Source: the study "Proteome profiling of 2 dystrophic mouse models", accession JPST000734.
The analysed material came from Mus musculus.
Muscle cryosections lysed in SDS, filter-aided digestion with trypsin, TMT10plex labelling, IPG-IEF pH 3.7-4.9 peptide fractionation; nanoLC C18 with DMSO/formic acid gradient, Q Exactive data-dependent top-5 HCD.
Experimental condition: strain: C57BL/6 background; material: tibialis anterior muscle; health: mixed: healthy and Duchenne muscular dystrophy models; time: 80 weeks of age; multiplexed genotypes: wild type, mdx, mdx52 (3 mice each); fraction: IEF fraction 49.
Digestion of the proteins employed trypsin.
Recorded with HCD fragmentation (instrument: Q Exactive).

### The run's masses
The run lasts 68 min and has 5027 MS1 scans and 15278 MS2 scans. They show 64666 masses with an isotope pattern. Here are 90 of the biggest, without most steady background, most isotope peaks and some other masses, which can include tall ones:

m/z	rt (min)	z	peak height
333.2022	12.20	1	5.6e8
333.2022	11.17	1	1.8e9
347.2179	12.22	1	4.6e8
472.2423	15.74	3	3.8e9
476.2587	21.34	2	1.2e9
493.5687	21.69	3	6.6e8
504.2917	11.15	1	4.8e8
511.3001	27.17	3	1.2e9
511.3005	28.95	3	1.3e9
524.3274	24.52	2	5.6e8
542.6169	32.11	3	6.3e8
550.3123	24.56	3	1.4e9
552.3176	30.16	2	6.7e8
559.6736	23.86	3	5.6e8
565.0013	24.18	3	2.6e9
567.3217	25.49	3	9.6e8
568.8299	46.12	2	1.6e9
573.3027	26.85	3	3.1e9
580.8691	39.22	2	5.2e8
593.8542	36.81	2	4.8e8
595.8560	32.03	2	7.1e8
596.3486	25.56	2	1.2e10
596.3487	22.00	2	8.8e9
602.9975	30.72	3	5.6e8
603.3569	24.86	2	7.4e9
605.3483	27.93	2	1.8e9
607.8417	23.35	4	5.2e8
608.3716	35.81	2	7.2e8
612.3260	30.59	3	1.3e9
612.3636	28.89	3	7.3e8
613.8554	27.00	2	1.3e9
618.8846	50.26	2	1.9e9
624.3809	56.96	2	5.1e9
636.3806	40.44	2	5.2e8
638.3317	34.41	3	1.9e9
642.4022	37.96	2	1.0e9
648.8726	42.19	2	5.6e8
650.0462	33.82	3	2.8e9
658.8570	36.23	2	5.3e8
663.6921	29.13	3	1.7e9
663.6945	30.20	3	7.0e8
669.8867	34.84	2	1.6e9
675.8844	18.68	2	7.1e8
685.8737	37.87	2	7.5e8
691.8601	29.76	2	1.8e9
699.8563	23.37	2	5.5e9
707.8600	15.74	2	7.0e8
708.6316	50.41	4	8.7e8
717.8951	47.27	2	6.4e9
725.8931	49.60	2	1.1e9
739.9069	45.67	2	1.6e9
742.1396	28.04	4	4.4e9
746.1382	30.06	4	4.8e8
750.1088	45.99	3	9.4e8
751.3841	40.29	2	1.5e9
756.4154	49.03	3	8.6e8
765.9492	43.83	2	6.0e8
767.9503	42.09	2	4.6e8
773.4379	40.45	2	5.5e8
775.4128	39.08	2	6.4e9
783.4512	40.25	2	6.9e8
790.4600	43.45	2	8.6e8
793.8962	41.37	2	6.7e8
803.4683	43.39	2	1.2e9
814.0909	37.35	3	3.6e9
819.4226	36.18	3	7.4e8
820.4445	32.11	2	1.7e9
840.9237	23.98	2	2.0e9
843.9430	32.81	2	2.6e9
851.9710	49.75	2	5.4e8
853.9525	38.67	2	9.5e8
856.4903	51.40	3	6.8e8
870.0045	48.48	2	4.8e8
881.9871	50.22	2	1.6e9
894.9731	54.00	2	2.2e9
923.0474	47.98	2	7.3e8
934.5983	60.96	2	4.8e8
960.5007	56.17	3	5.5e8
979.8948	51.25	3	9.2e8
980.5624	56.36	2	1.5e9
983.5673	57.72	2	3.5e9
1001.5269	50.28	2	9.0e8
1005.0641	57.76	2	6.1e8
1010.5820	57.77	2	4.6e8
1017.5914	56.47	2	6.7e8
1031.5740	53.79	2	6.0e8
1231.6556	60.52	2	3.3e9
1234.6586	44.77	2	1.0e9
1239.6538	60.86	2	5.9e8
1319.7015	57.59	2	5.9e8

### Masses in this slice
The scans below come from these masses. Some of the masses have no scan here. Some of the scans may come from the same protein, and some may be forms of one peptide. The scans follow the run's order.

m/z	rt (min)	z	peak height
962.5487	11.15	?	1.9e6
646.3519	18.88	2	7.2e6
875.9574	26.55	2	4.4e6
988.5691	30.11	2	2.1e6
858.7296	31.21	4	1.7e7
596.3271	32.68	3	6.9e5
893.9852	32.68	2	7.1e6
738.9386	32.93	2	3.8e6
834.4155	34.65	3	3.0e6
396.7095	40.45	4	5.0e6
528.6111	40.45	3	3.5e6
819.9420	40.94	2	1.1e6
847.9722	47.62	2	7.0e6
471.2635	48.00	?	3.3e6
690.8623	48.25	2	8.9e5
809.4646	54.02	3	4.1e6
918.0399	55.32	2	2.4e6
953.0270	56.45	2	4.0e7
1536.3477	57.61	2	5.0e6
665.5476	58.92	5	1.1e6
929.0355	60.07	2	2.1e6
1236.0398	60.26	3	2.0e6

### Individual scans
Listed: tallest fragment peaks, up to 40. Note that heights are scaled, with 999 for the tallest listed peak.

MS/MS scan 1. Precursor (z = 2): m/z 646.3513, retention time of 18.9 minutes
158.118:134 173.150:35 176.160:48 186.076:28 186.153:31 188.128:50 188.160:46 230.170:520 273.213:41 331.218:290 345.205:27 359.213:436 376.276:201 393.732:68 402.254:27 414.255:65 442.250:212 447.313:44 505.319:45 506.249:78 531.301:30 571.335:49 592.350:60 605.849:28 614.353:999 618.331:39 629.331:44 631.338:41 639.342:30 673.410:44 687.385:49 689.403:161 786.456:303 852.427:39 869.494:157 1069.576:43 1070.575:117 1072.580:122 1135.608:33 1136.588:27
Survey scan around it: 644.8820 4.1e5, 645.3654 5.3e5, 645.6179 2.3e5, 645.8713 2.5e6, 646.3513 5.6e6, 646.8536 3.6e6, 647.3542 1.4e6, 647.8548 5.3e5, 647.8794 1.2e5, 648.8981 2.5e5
Call: (tmt)-EM(ox)PPSEK(tmt)
Probability correct: 99%
From: ATP-binding cassette sub-family F member 2 (Abcf2, Q99LE6)
Matched peaks:
* 230.170 = tag ion
* 331.218 = a1
* 345.205 = y4^2
* 359.213 = b1
* 376.276 = y1
* 393.732 = y5^2
* 442.250 = b2-64
* 505.319 = y2
* 506.249 = b2
* 592.350 = y3
* 614.353 = p-64^2
* 689.403 = y4
* 786.456 = y5
* 852.427 = b6-64
* 869.494 = y6-64

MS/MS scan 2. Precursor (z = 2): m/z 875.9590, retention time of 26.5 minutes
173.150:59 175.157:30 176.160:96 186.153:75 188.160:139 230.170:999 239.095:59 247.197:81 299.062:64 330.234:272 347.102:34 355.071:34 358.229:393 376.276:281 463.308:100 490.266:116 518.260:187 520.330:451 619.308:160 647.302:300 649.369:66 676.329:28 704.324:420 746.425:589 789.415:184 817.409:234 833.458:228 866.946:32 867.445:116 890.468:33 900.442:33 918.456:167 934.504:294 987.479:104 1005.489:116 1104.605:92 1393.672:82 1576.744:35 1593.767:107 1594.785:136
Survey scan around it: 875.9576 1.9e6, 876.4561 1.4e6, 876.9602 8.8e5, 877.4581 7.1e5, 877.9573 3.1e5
Call: (tmt)-QC(cam)EGITSPEGSK(tmt)
Probability correct: 99%
From: Protein phosphatase methylesterase 1 (Ppme1, Q8BVQ5)
Matched peaks:
* 230.170 = tag ion
* 330.234 = a1
* 347.102 = int(C(cam)EG)
* 358.229 = b1
* 376.276 = y1
* 463.308 = y2
* 490.266 = a2
* 518.260 = b2
* 520.330 = y3
* 619.308 = a3
* 647.302 = b3
* 649.369 = y4
* 676.329 = a4
* 704.324 = b4
* 746.425 = y5
* 789.415 = a5
* 817.409 = b5
* 833.458 = y6
* 866.946 = p-18^2
* 867.445 = p-17^2
* 900.442 = b6-18
* 918.456 = b6
* 934.504 = y7
* 987.479 = b7-18
* 1005.489 = b7
* 1104.605 = y9
* 1393.672 = y11

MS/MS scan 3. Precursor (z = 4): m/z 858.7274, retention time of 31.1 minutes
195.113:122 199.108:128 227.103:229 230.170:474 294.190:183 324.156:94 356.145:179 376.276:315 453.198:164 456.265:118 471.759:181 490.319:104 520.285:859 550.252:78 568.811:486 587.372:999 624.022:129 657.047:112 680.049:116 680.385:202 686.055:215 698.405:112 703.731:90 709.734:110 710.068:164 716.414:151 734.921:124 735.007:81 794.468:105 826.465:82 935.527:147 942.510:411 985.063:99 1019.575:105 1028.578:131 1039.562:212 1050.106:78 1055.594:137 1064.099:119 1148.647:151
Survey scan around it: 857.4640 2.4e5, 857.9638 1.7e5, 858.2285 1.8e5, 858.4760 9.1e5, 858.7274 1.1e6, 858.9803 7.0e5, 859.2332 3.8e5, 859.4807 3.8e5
Call: (tmt)-PEPTK(tmt)K(tmt)EENEVSAPAPPPEEPNK(tmt) via the M+1 peak
Probability correct: 99%
From: Myosin-binding protein C, slow-type (Mybpc1, Q6P6L5)
Matched peaks:
* 195.113 = int(PP)
* 199.108 = int(PT)
* 227.103 = int(EP)
* 230.170 = tag ion
* 294.190 = y3^2
* 324.156 = int(PPE)
* 356.145 = int(PEE)
* 376.276 = y1
* 453.198 = int(PPEE)
* 456.265 = b2
* 471.759 = y6^2
* 490.319 = y2
* 520.285 = y7^2
* 550.252 = int(PPPEE)
* 568.811 = y8^2
* 587.372 = y3
* 624.022 = b10^3
* 657.047 = b11^3
* 686.055 = b12^3
* 698.405 = y4-18
* 709.734 = b13^3
* 710.068 = b13^3 iso1
* 716.414 = y4
* 935.527 = b10^2
* 942.510 = y6
* 985.063 = b11^2
* 1019.575 = b12-18^2
* 1028.578 = b12^2
* 1039.562 = y7
* 1055.594 = b13-17^2
* 1064.099 = b13^2

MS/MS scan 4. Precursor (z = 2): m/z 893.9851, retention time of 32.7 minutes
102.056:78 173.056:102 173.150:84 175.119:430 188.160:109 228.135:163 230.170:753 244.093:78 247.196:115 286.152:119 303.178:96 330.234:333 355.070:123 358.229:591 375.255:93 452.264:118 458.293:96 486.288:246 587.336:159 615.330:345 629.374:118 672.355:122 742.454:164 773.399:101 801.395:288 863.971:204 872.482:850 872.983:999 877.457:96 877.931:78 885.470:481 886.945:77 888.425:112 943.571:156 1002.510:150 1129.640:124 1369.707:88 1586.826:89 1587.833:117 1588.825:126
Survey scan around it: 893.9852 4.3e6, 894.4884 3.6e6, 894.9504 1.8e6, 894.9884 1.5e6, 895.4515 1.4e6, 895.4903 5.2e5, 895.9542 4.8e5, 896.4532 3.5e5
Call: (tmt)-QQEGESRLNLVQR via the M+1 peak
Probability correct: 85%
Not ruled out: (tmt)-QQEGESRLN(deam)LVQR (5%)
The 1 Da shift has two readings: isotope or deamidation.
From: L-lactate dehydrogenase A chain (Ldha, P06151) (or a close relative)
Matched peaks (first sequence):
* 102.056 = Imm-E
* 175.119 = y1
* 230.170 = tag ion
* 286.152 = y2-17
* 303.178 = y2
* 330.234 = a1
* 358.229 = b1
* 458.293 = a2
* 486.288 = b2
* 587.336 = a3
* 615.330 = b3
* 629.374 = y5
* 672.355 = b4
* 742.454 = y6
* 773.399 = a5
* 801.395 = b5
* 888.425 = b6

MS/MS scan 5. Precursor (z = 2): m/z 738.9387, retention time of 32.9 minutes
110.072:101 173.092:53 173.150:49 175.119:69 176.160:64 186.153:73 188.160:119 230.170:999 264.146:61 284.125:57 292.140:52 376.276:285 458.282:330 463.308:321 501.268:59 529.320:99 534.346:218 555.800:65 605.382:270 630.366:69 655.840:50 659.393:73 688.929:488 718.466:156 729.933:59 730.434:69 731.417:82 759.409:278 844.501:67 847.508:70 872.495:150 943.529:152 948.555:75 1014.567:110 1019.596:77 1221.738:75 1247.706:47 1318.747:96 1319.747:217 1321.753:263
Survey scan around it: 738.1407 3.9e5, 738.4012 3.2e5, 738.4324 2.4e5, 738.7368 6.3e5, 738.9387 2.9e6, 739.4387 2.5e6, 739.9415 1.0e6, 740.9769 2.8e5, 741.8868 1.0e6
Call: (tmt)-K(succ)ATEIAASK(tmt)
Probability correct: 90%
From: Nascent polypeptide-associated complex subunit alpha, muscle-specific form (Naca, P70670)
Matched peaks:
* 173.092 = int(AT)
* 230.170 = tag ion
* 376.276 = y1
* 458.282 = b1
* 463.308 = y2
* 529.320 = b2
* 534.346 = y3
* 605.382 = y4
* 630.366 = b3
* 718.466 = y5
* 729.933 = p-18^2
* 730.434 = p-18^2 iso1
* 731.417 = a4
* 759.409 = b4
* 844.501 = a5
* 847.508 = y6
* 872.495 = b5
* 943.529 = b6
* 948.555 = y7
* 1014.567 = b7
* 1019.596 = y8

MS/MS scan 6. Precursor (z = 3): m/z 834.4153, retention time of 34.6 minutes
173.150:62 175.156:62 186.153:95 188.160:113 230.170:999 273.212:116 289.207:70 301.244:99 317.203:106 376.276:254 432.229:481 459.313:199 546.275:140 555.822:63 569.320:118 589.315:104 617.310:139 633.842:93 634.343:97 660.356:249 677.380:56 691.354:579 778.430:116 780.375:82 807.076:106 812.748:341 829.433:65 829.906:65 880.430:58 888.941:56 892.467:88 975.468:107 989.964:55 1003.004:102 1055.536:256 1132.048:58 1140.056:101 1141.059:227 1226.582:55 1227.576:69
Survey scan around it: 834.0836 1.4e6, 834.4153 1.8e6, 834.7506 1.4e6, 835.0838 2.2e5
Call: no confident match

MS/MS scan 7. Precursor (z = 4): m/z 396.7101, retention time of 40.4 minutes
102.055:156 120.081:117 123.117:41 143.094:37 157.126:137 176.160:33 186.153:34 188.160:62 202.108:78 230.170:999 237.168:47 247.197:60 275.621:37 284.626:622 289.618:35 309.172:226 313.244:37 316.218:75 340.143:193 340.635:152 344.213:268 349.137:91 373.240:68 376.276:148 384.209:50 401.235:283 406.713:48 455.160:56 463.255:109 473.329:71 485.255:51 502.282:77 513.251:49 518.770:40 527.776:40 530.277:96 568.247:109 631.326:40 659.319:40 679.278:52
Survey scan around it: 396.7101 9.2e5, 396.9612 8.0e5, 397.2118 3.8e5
Call: unassigned

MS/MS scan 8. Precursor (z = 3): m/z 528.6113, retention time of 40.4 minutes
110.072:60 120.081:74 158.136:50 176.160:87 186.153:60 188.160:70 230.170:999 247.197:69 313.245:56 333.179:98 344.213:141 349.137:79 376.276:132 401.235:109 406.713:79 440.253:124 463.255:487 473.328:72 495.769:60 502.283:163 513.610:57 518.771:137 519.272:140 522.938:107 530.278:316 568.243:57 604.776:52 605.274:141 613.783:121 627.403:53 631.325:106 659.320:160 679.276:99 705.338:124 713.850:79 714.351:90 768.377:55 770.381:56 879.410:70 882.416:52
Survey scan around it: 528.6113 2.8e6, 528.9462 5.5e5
Call: no confident match

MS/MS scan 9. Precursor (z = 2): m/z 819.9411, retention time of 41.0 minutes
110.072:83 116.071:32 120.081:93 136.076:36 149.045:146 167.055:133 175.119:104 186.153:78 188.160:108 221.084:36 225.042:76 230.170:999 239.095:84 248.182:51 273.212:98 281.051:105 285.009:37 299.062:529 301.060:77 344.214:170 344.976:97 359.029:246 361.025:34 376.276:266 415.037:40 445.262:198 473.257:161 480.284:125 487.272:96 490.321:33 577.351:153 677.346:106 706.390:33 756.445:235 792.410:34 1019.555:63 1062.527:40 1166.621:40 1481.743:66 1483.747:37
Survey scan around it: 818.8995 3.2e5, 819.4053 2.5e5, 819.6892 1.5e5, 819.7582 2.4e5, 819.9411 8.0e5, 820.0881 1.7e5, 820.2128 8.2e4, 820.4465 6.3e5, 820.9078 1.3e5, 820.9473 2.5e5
Call: (tmt)-NEFGE(me)LESNK(tmt)
Probability correct: 85%
From: Protein-glutamine gamma-glutamyltransferase 2 (Tgm2, P21981)
Matched peaks:
* 120.081 = Imm-F
* 230.170 = tag ion
* 344.214 = b1
* 376.276 = y1
* 445.262 = a2
* 473.257 = b2
* 490.321 = y2
* 577.351 = y3
* 677.346 = b4
* 706.390 = y4
* 1019.555 = y7
* 1062.527 = b7
* 1166.621 = y8

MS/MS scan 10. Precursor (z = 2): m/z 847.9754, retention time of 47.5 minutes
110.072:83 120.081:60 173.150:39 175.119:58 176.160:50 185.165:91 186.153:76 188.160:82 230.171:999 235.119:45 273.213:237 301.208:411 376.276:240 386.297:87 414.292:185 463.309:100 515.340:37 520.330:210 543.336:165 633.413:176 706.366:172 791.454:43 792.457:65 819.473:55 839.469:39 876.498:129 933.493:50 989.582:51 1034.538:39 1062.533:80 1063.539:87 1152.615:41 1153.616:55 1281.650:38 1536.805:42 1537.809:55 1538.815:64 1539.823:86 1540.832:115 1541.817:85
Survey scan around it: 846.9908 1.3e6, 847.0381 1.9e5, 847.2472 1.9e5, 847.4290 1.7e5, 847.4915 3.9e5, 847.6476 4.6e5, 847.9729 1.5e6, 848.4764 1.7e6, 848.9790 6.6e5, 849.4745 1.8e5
Call: (tmt)-AIEM(diox)LGGELGSK(tmt)
Probability correct: 90%
From: Fumarate hydratase, mitochondrial (Fh, P97807)
Matched peaks:
* 230.171 = tag ion
* 273.213 = a1
* 301.208 = b1
* 376.276 = y1
* 386.297 = a2
* 414.292 = b2
* 463.309 = y2
* 515.340 = a3
* 520.330 = y3
* 543.336 = b3
* 633.413 = y4
* 706.366 = b4
* 819.473 = y6
* 876.498 = y7
* 933.493 = b7
* 989.582 = y8
* 1034.538 = a8
* 1062.533 = b8
* 1063.539 = b8 iso1
* 1152.615 = y9
* 1153.616 = y9 iso1
* 1281.650 = y10

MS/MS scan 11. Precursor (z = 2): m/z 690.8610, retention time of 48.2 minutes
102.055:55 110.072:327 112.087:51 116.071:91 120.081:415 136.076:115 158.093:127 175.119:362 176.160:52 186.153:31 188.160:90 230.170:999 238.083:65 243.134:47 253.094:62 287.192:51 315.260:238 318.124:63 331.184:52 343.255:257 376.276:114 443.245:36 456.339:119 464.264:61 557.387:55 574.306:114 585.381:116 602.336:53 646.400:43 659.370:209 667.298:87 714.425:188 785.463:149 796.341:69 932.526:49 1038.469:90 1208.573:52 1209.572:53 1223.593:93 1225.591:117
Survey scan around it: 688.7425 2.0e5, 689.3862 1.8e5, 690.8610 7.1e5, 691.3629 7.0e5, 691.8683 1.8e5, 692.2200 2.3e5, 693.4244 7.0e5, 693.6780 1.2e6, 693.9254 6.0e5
Call: (tmt)-LLEEAFNC(cam)R
Probability correct: 99%
From: Thimet oligopeptidase (Thop1, Q8C1A5)
Matched peaks:
* 102.055 = Imm-E
* 112.087 = Imm-R-17
* 120.081 = Imm-F
* 158.093 = y1-17
* 175.119 = y1
* 230.170 = tag ion
* 243.134 = int(LE)
* 315.260 = a1
* 318.124 = y2-17
* 343.255 = b1
* 456.339 = b2
* 557.387 = a3
* 585.381 = b3
* 667.298 = y5
* 714.425 = b4
* 785.463 = b5
* 796.341 = y6
* 932.526 = b6
* 1038.469 = y8

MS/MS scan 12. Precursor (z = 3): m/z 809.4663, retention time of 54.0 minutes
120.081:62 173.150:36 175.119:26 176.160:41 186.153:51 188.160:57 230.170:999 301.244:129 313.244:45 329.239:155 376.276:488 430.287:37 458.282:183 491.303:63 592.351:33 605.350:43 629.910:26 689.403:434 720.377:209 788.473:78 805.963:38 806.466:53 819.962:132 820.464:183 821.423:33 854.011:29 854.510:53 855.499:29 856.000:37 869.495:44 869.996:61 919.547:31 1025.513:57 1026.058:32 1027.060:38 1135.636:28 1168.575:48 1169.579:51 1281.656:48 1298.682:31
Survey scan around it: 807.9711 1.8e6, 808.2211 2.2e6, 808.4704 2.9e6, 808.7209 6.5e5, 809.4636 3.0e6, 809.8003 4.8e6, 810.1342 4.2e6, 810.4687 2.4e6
Call: (tmt)-VEFDTFGE(me)LK(tmt)VPTDK(tmt)
Probability correct: 90%
From: Fumarate hydratase, mitochondrial (Fh, P97807)
Matched peaks:
* 120.081 = Imm-F
* 230.170 = tag ion
* 301.244 = a1
* 329.239 = b1
* 376.276 = y1
* 430.287 = a2
* 458.282 = b2
* 491.303 = y2
* 592.351 = y3
* 605.350 = b3
* 629.910 = y7^2
* 689.403 = y4
* 720.377 = b4
* 788.473 = y5
* 819.962 = b10^2
* 820.464 = b10^2 iso1
* 821.423 = b5
* 854.011 = y11^2
* 854.510 = y11^2 iso1
* 869.495 = b11^2
* 869.996 = b11^2 iso1
* 1025.513 = b7
* 1026.058 = b14^2
* 1168.575 = b8
* 1169.579 = b8 iso1
* 1281.656 = b9

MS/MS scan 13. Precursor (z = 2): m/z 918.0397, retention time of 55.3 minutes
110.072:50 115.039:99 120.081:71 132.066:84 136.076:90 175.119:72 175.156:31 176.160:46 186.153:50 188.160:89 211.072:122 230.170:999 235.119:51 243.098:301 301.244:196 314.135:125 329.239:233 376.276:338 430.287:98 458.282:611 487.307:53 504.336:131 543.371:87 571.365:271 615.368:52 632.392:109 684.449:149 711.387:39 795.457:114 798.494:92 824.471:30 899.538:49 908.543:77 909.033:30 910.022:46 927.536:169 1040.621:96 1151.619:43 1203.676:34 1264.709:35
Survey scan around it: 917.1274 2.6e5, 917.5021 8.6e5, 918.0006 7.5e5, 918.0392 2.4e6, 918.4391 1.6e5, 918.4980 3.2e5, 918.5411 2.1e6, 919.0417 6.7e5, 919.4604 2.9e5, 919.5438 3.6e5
Call: (tmt)-VEILNELYQQK(tmt)
Probability correct: 99%
From: Transport and Golgi organization protein 1 homolog (Mia3, Q8BI84)
Matched peaks:
* 136.076 = Imm-Y
* 230.170 = tag ion
* 301.244 = a1
* 329.239 = b1
* 376.276 = y1
* 430.287 = a2
* 458.282 = b2
* 487.307 = y2-17
* 504.336 = y2
* 543.371 = a3
* 571.365 = b3
* 615.368 = y3-17
* 632.392 = y3
* 684.449 = b4
* 795.457 = y4
* 798.494 = b5
* 899.538 = a6
* 908.543 = y5
* 909.033 = p-18^2
* 927.536 = b6
* 1040.621 = b7
* 1151.619 = y7
* 1203.676 = b8
* 1264.709 = y8

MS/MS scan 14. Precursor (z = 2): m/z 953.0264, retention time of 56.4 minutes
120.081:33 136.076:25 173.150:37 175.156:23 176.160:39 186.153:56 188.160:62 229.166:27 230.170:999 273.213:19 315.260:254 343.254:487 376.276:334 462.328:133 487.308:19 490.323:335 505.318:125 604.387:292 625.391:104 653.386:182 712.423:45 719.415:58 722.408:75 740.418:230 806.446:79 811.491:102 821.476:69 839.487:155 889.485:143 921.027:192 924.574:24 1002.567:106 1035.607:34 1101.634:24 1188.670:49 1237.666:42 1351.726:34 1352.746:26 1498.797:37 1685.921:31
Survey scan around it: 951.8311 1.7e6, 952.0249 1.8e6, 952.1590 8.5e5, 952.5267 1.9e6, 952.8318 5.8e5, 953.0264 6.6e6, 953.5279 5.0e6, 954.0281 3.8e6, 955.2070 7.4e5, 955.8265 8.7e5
Call: (tmt)-LFYSVLM(ox)SDVEK(tmt)
Probability correct: 99%
From: NADP-dependent malic enzyme (Me1, P06801)
Matched peaks:
* 120.081 = Imm-F
* 136.076 = Imm-Y
* 230.170 = tag ion
* 315.260 = a1
* 343.254 = b1
* 376.276 = y1
* 462.328 = a2
* 487.308 = y2-18
* 490.323 = b2
* 505.318 = y2
* 604.387 = y3
* 625.391 = a3
* 653.386 = b3
* 712.423 = a4
* 719.415 = y4
* 722.408 = b4-18
* 740.418 = b4
* 806.446 = y5
* 811.491 = a5
* 821.476 = b5-18
* 839.487 = b5
* 889.485 = y6-64
* 921.027 = p-64^2
* 1002.567 = y7-64
* 1035.607 = b7-64
* 1101.634 = y8-64
* 1188.670 = y9-64
* 1237.666 = b9-64
* 1351.726 = y10-64
* 1498.797 = y11-64

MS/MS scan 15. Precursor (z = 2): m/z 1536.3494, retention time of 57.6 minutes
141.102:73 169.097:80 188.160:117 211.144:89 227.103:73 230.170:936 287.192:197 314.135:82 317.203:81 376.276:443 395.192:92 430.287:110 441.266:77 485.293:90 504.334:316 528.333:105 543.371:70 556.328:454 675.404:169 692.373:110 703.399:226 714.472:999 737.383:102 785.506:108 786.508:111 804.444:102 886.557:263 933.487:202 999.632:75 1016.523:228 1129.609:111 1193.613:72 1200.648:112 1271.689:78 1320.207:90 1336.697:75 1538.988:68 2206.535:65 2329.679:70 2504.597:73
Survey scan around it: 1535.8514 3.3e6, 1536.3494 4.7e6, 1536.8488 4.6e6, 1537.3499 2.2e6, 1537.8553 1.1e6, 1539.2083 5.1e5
Call: (tmt)-GPTAFTEM(ox)LAAPAPESALAITAPIQK(tmt) via the M+1 peak
Probability correct: 98%
From: Nascent polypeptide-associated complex subunit alpha, muscle-specific form (Naca, P70670)
Matched peaks:
* 141.102 = int(AP-28)
* 169.097 = int(AP)
* 211.144 = int(PI)
* 227.103 = int(PE)
* 230.170 = tag ion
* 287.192 = b1
* 314.135 = int(PES)
* 376.276 = y1
* 395.192 = int(PAPE)
* 485.293 = b3
* 504.334 = y2
* 528.333 = a4
* 556.328 = b4
* 675.404 = a5
* 703.399 = b5
* 714.472 = y4
* 785.506 = y5
* 786.508 = y5 iso1
* 804.444 = b6
* 886.557 = y6
* 933.487 = b7
* 999.632 = y7
* 1016.523 = b8-64
* 1129.609 = b9-64
* 1193.613 = b9
* 1200.648 = b10-64
* 1271.689 = b11-64

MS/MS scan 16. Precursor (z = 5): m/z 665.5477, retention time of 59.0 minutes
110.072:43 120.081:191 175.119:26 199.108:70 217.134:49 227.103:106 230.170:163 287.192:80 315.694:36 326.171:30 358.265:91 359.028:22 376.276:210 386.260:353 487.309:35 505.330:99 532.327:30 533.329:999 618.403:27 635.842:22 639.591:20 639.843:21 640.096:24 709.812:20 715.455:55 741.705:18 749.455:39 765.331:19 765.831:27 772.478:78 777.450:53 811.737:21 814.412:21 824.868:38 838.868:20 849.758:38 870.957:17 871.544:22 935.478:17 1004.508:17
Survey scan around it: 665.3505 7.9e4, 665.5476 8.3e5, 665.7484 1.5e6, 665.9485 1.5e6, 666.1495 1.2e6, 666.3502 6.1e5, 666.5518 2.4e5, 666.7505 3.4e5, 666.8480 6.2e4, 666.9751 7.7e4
Call: (tmt)-GVFPFPEVSQHELSEINQFVGPLEK(tmt) with a calcium ion in place of two protons (+37.947 Da); the site is not settled
Probability correct: 90%
From: Complex I assembly factor ACAD9, mitochondrial (Acad9, Q8JZN5)
Matched peaks:
* 110.072 = Imm-H
* 120.081 = Imm-F
* 199.108 = int(PE-28)
* 227.103 = int(PE)
* 230.170 = tag ion
* 287.192 = b1
* 326.171 = int(PEV)
* 358.265 = a2
* 376.276 = y1
* 386.260 = b2
* 487.309 = y2-18
* 505.330 = a3
* 533.329 = b3
* 618.403 = y3
* 715.455 = y4
* 749.455 = a5
* 772.478 = y5
* 777.450 = b5
* 814.412 = y12^2
* 849.758 = y20^3
* 870.957 = y13^2
* 871.544 = y6
* 935.478 = y14^2

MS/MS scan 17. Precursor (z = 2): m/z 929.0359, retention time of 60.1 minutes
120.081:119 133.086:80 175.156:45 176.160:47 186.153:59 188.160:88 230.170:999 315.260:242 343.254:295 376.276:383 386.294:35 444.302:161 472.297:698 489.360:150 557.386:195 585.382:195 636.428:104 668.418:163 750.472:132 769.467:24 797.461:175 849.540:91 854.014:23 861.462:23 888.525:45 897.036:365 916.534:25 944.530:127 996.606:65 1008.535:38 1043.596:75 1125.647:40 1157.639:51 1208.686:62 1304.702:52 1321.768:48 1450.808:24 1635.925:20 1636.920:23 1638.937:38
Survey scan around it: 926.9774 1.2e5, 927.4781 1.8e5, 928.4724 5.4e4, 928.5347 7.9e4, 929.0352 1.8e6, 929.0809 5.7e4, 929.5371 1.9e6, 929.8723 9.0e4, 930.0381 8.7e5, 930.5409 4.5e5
Call: (tmt)-LEIM(ox)EFVNFLK(tmt)
Probability correct: 99%
From: Mitochondrial inner membrane m-AAA protease component AFG3L2 (Afg3l2, Q8JZQ2) (or a close relative)
Matched peaks:
* 120.081 = Imm-F
* 230.170 = tag ion
* 315.260 = a1
* 343.254 = b1
* 376.276 = y1
* 444.302 = a2
* 472.297 = b2
* 489.360 = y2
* 557.386 = a3
* 585.382 = b3
* 636.428 = y3
* 668.418 = b4-64
* 750.472 = y4
* 797.461 = b5-64
* 849.540 = y5
* 861.462 = b5
* 897.036 = p-64^2
* 944.530 = b6-64
* 996.606 = y6
* 1008.535 = b6
* 1043.596 = b7-64
* 1125.647 = y7
* 1157.639 = b8-64
* 1208.686 = y8-64
* 1304.702 = b9-64
* 1321.768 = y9-64
* 1450.808 = y10-64

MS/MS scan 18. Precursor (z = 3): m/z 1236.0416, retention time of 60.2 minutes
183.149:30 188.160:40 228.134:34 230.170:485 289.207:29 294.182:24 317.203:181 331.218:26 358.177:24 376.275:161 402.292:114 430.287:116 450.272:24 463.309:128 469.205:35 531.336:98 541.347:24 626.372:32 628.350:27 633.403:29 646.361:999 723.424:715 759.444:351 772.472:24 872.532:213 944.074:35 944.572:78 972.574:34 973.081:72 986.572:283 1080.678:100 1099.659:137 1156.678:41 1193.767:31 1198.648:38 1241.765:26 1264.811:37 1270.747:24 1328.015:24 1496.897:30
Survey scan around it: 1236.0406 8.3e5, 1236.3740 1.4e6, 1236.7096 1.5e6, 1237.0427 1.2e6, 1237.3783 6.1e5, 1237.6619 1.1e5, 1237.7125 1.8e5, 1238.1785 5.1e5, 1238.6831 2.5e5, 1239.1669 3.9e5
Call: (tmt)-SITDIINIGIGGSDLGPLM(ox)VTEALK(tmt)PYSK(tmt)
Probability correct: 99%
From: Glucose-6-phosphate isomerase (Gpi, P06745)
Matched peaks:
* 228.134 = int(IN)
* 230.170 = tag ion
* 289.207 = a1
* 317.203 = b1
* 358.177 = int(PLM(ox))
* 376.275 = y1
* 402.292 = a2
* 430.287 = b2
* 463.309 = y2
* 531.336 = b3
* 626.372 = y3
* 628.350 = b4-18
* 646.361 = b4
* 723.424 = y4
* 759.444 = b5
* 872.532 = b6
* 986.572 = b7
* 1080.678 = y5
* 1099.659 = b8
* 1156.678 = b9
* 1193.767 = y6
* 1264.811 = y7

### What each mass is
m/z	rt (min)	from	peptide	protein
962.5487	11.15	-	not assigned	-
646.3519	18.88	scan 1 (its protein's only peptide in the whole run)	(tmt)-EM(ox)PPSEK(tmt)	Abcf2 (rests on one peptide)
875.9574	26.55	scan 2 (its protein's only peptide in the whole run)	(tmt)-QC(cam)EGITSPEGSK(tmt)	Ppme1 (rests on one peptide)
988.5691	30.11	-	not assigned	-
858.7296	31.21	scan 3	(tmt)-PEPTK(tmt)K(tmt)EENEVSAPAPPPEEPNK(tmt) via the M+1 peak	Mybpc1
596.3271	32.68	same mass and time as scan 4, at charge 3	(tmt)-QQEGESRLNLVQR via the M+1 peak	Ldha (or a close relative)
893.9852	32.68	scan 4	(tmt)-QQEGESRLNLVQR via the M+1 peak	Ldha (or a close relative)
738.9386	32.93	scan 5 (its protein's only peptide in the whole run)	(tmt)-K(succ)ATEIAASK(tmt)	Naca (rests on one peptide)
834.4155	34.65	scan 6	not assigned	-
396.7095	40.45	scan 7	not assigned	-
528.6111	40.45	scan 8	not assigned	-
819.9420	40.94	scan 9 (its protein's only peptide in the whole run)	(tmt)-NEFGE(me)LESNK(tmt)	Tgm2 (rests on one peptide)
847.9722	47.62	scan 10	(tmt)-AIEM(diox)LGGELGSK(tmt)	Fh
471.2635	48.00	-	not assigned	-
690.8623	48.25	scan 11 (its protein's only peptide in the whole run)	(tmt)-LLEEAFNC(cam)R	Thop1 (rests on one peptide)
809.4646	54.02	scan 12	(tmt)-VEFDTFGE(me)LK(tmt)VPTDK(tmt)	Fh
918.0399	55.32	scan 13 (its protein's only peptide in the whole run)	(tmt)-VEILNELYQQK(tmt)	Mia3 (rests on one peptide)
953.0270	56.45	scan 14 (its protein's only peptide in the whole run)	(tmt)-LFYSVLM(ox)SDVEK(tmt)	Me1 (rests on one peptide)
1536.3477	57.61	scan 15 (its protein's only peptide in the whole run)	(tmt)-GPTAFTEM(ox)LAAPAPESALAITAPIQK(tmt) via the M+1 peak	Naca (rests on one peptide)
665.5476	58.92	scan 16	(tmt)-GVFPFPEVSQHELSEINQFVGPLEK(tmt) + a calcium ion in place of two protons (+37.947 Da) (site open)	Acad9
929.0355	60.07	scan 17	(tmt)-LEIM(ox)EFVNFLK(tmt)	Afg3l2 (or a close relative)
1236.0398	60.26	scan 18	(tmt)-SITDIINIGIGGSDLGPLM(ox)VTEALK(tmt)PYSK(tmt)	Gpi

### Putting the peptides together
- Scans 5 and 15: 2 peptides of Nascent polypeptide-associated complex subunit alpha, muscle-specific form (Naca, P70670). These scans cover residues 918-926 and 1781-1806 of its 2187 residues.
- Scans 10 and 12: 2 peptides of Fumarate hydratase, mitochondrial (Fh, P97807). These scans cover residues 49-63 and 158-169 of its 507 residues.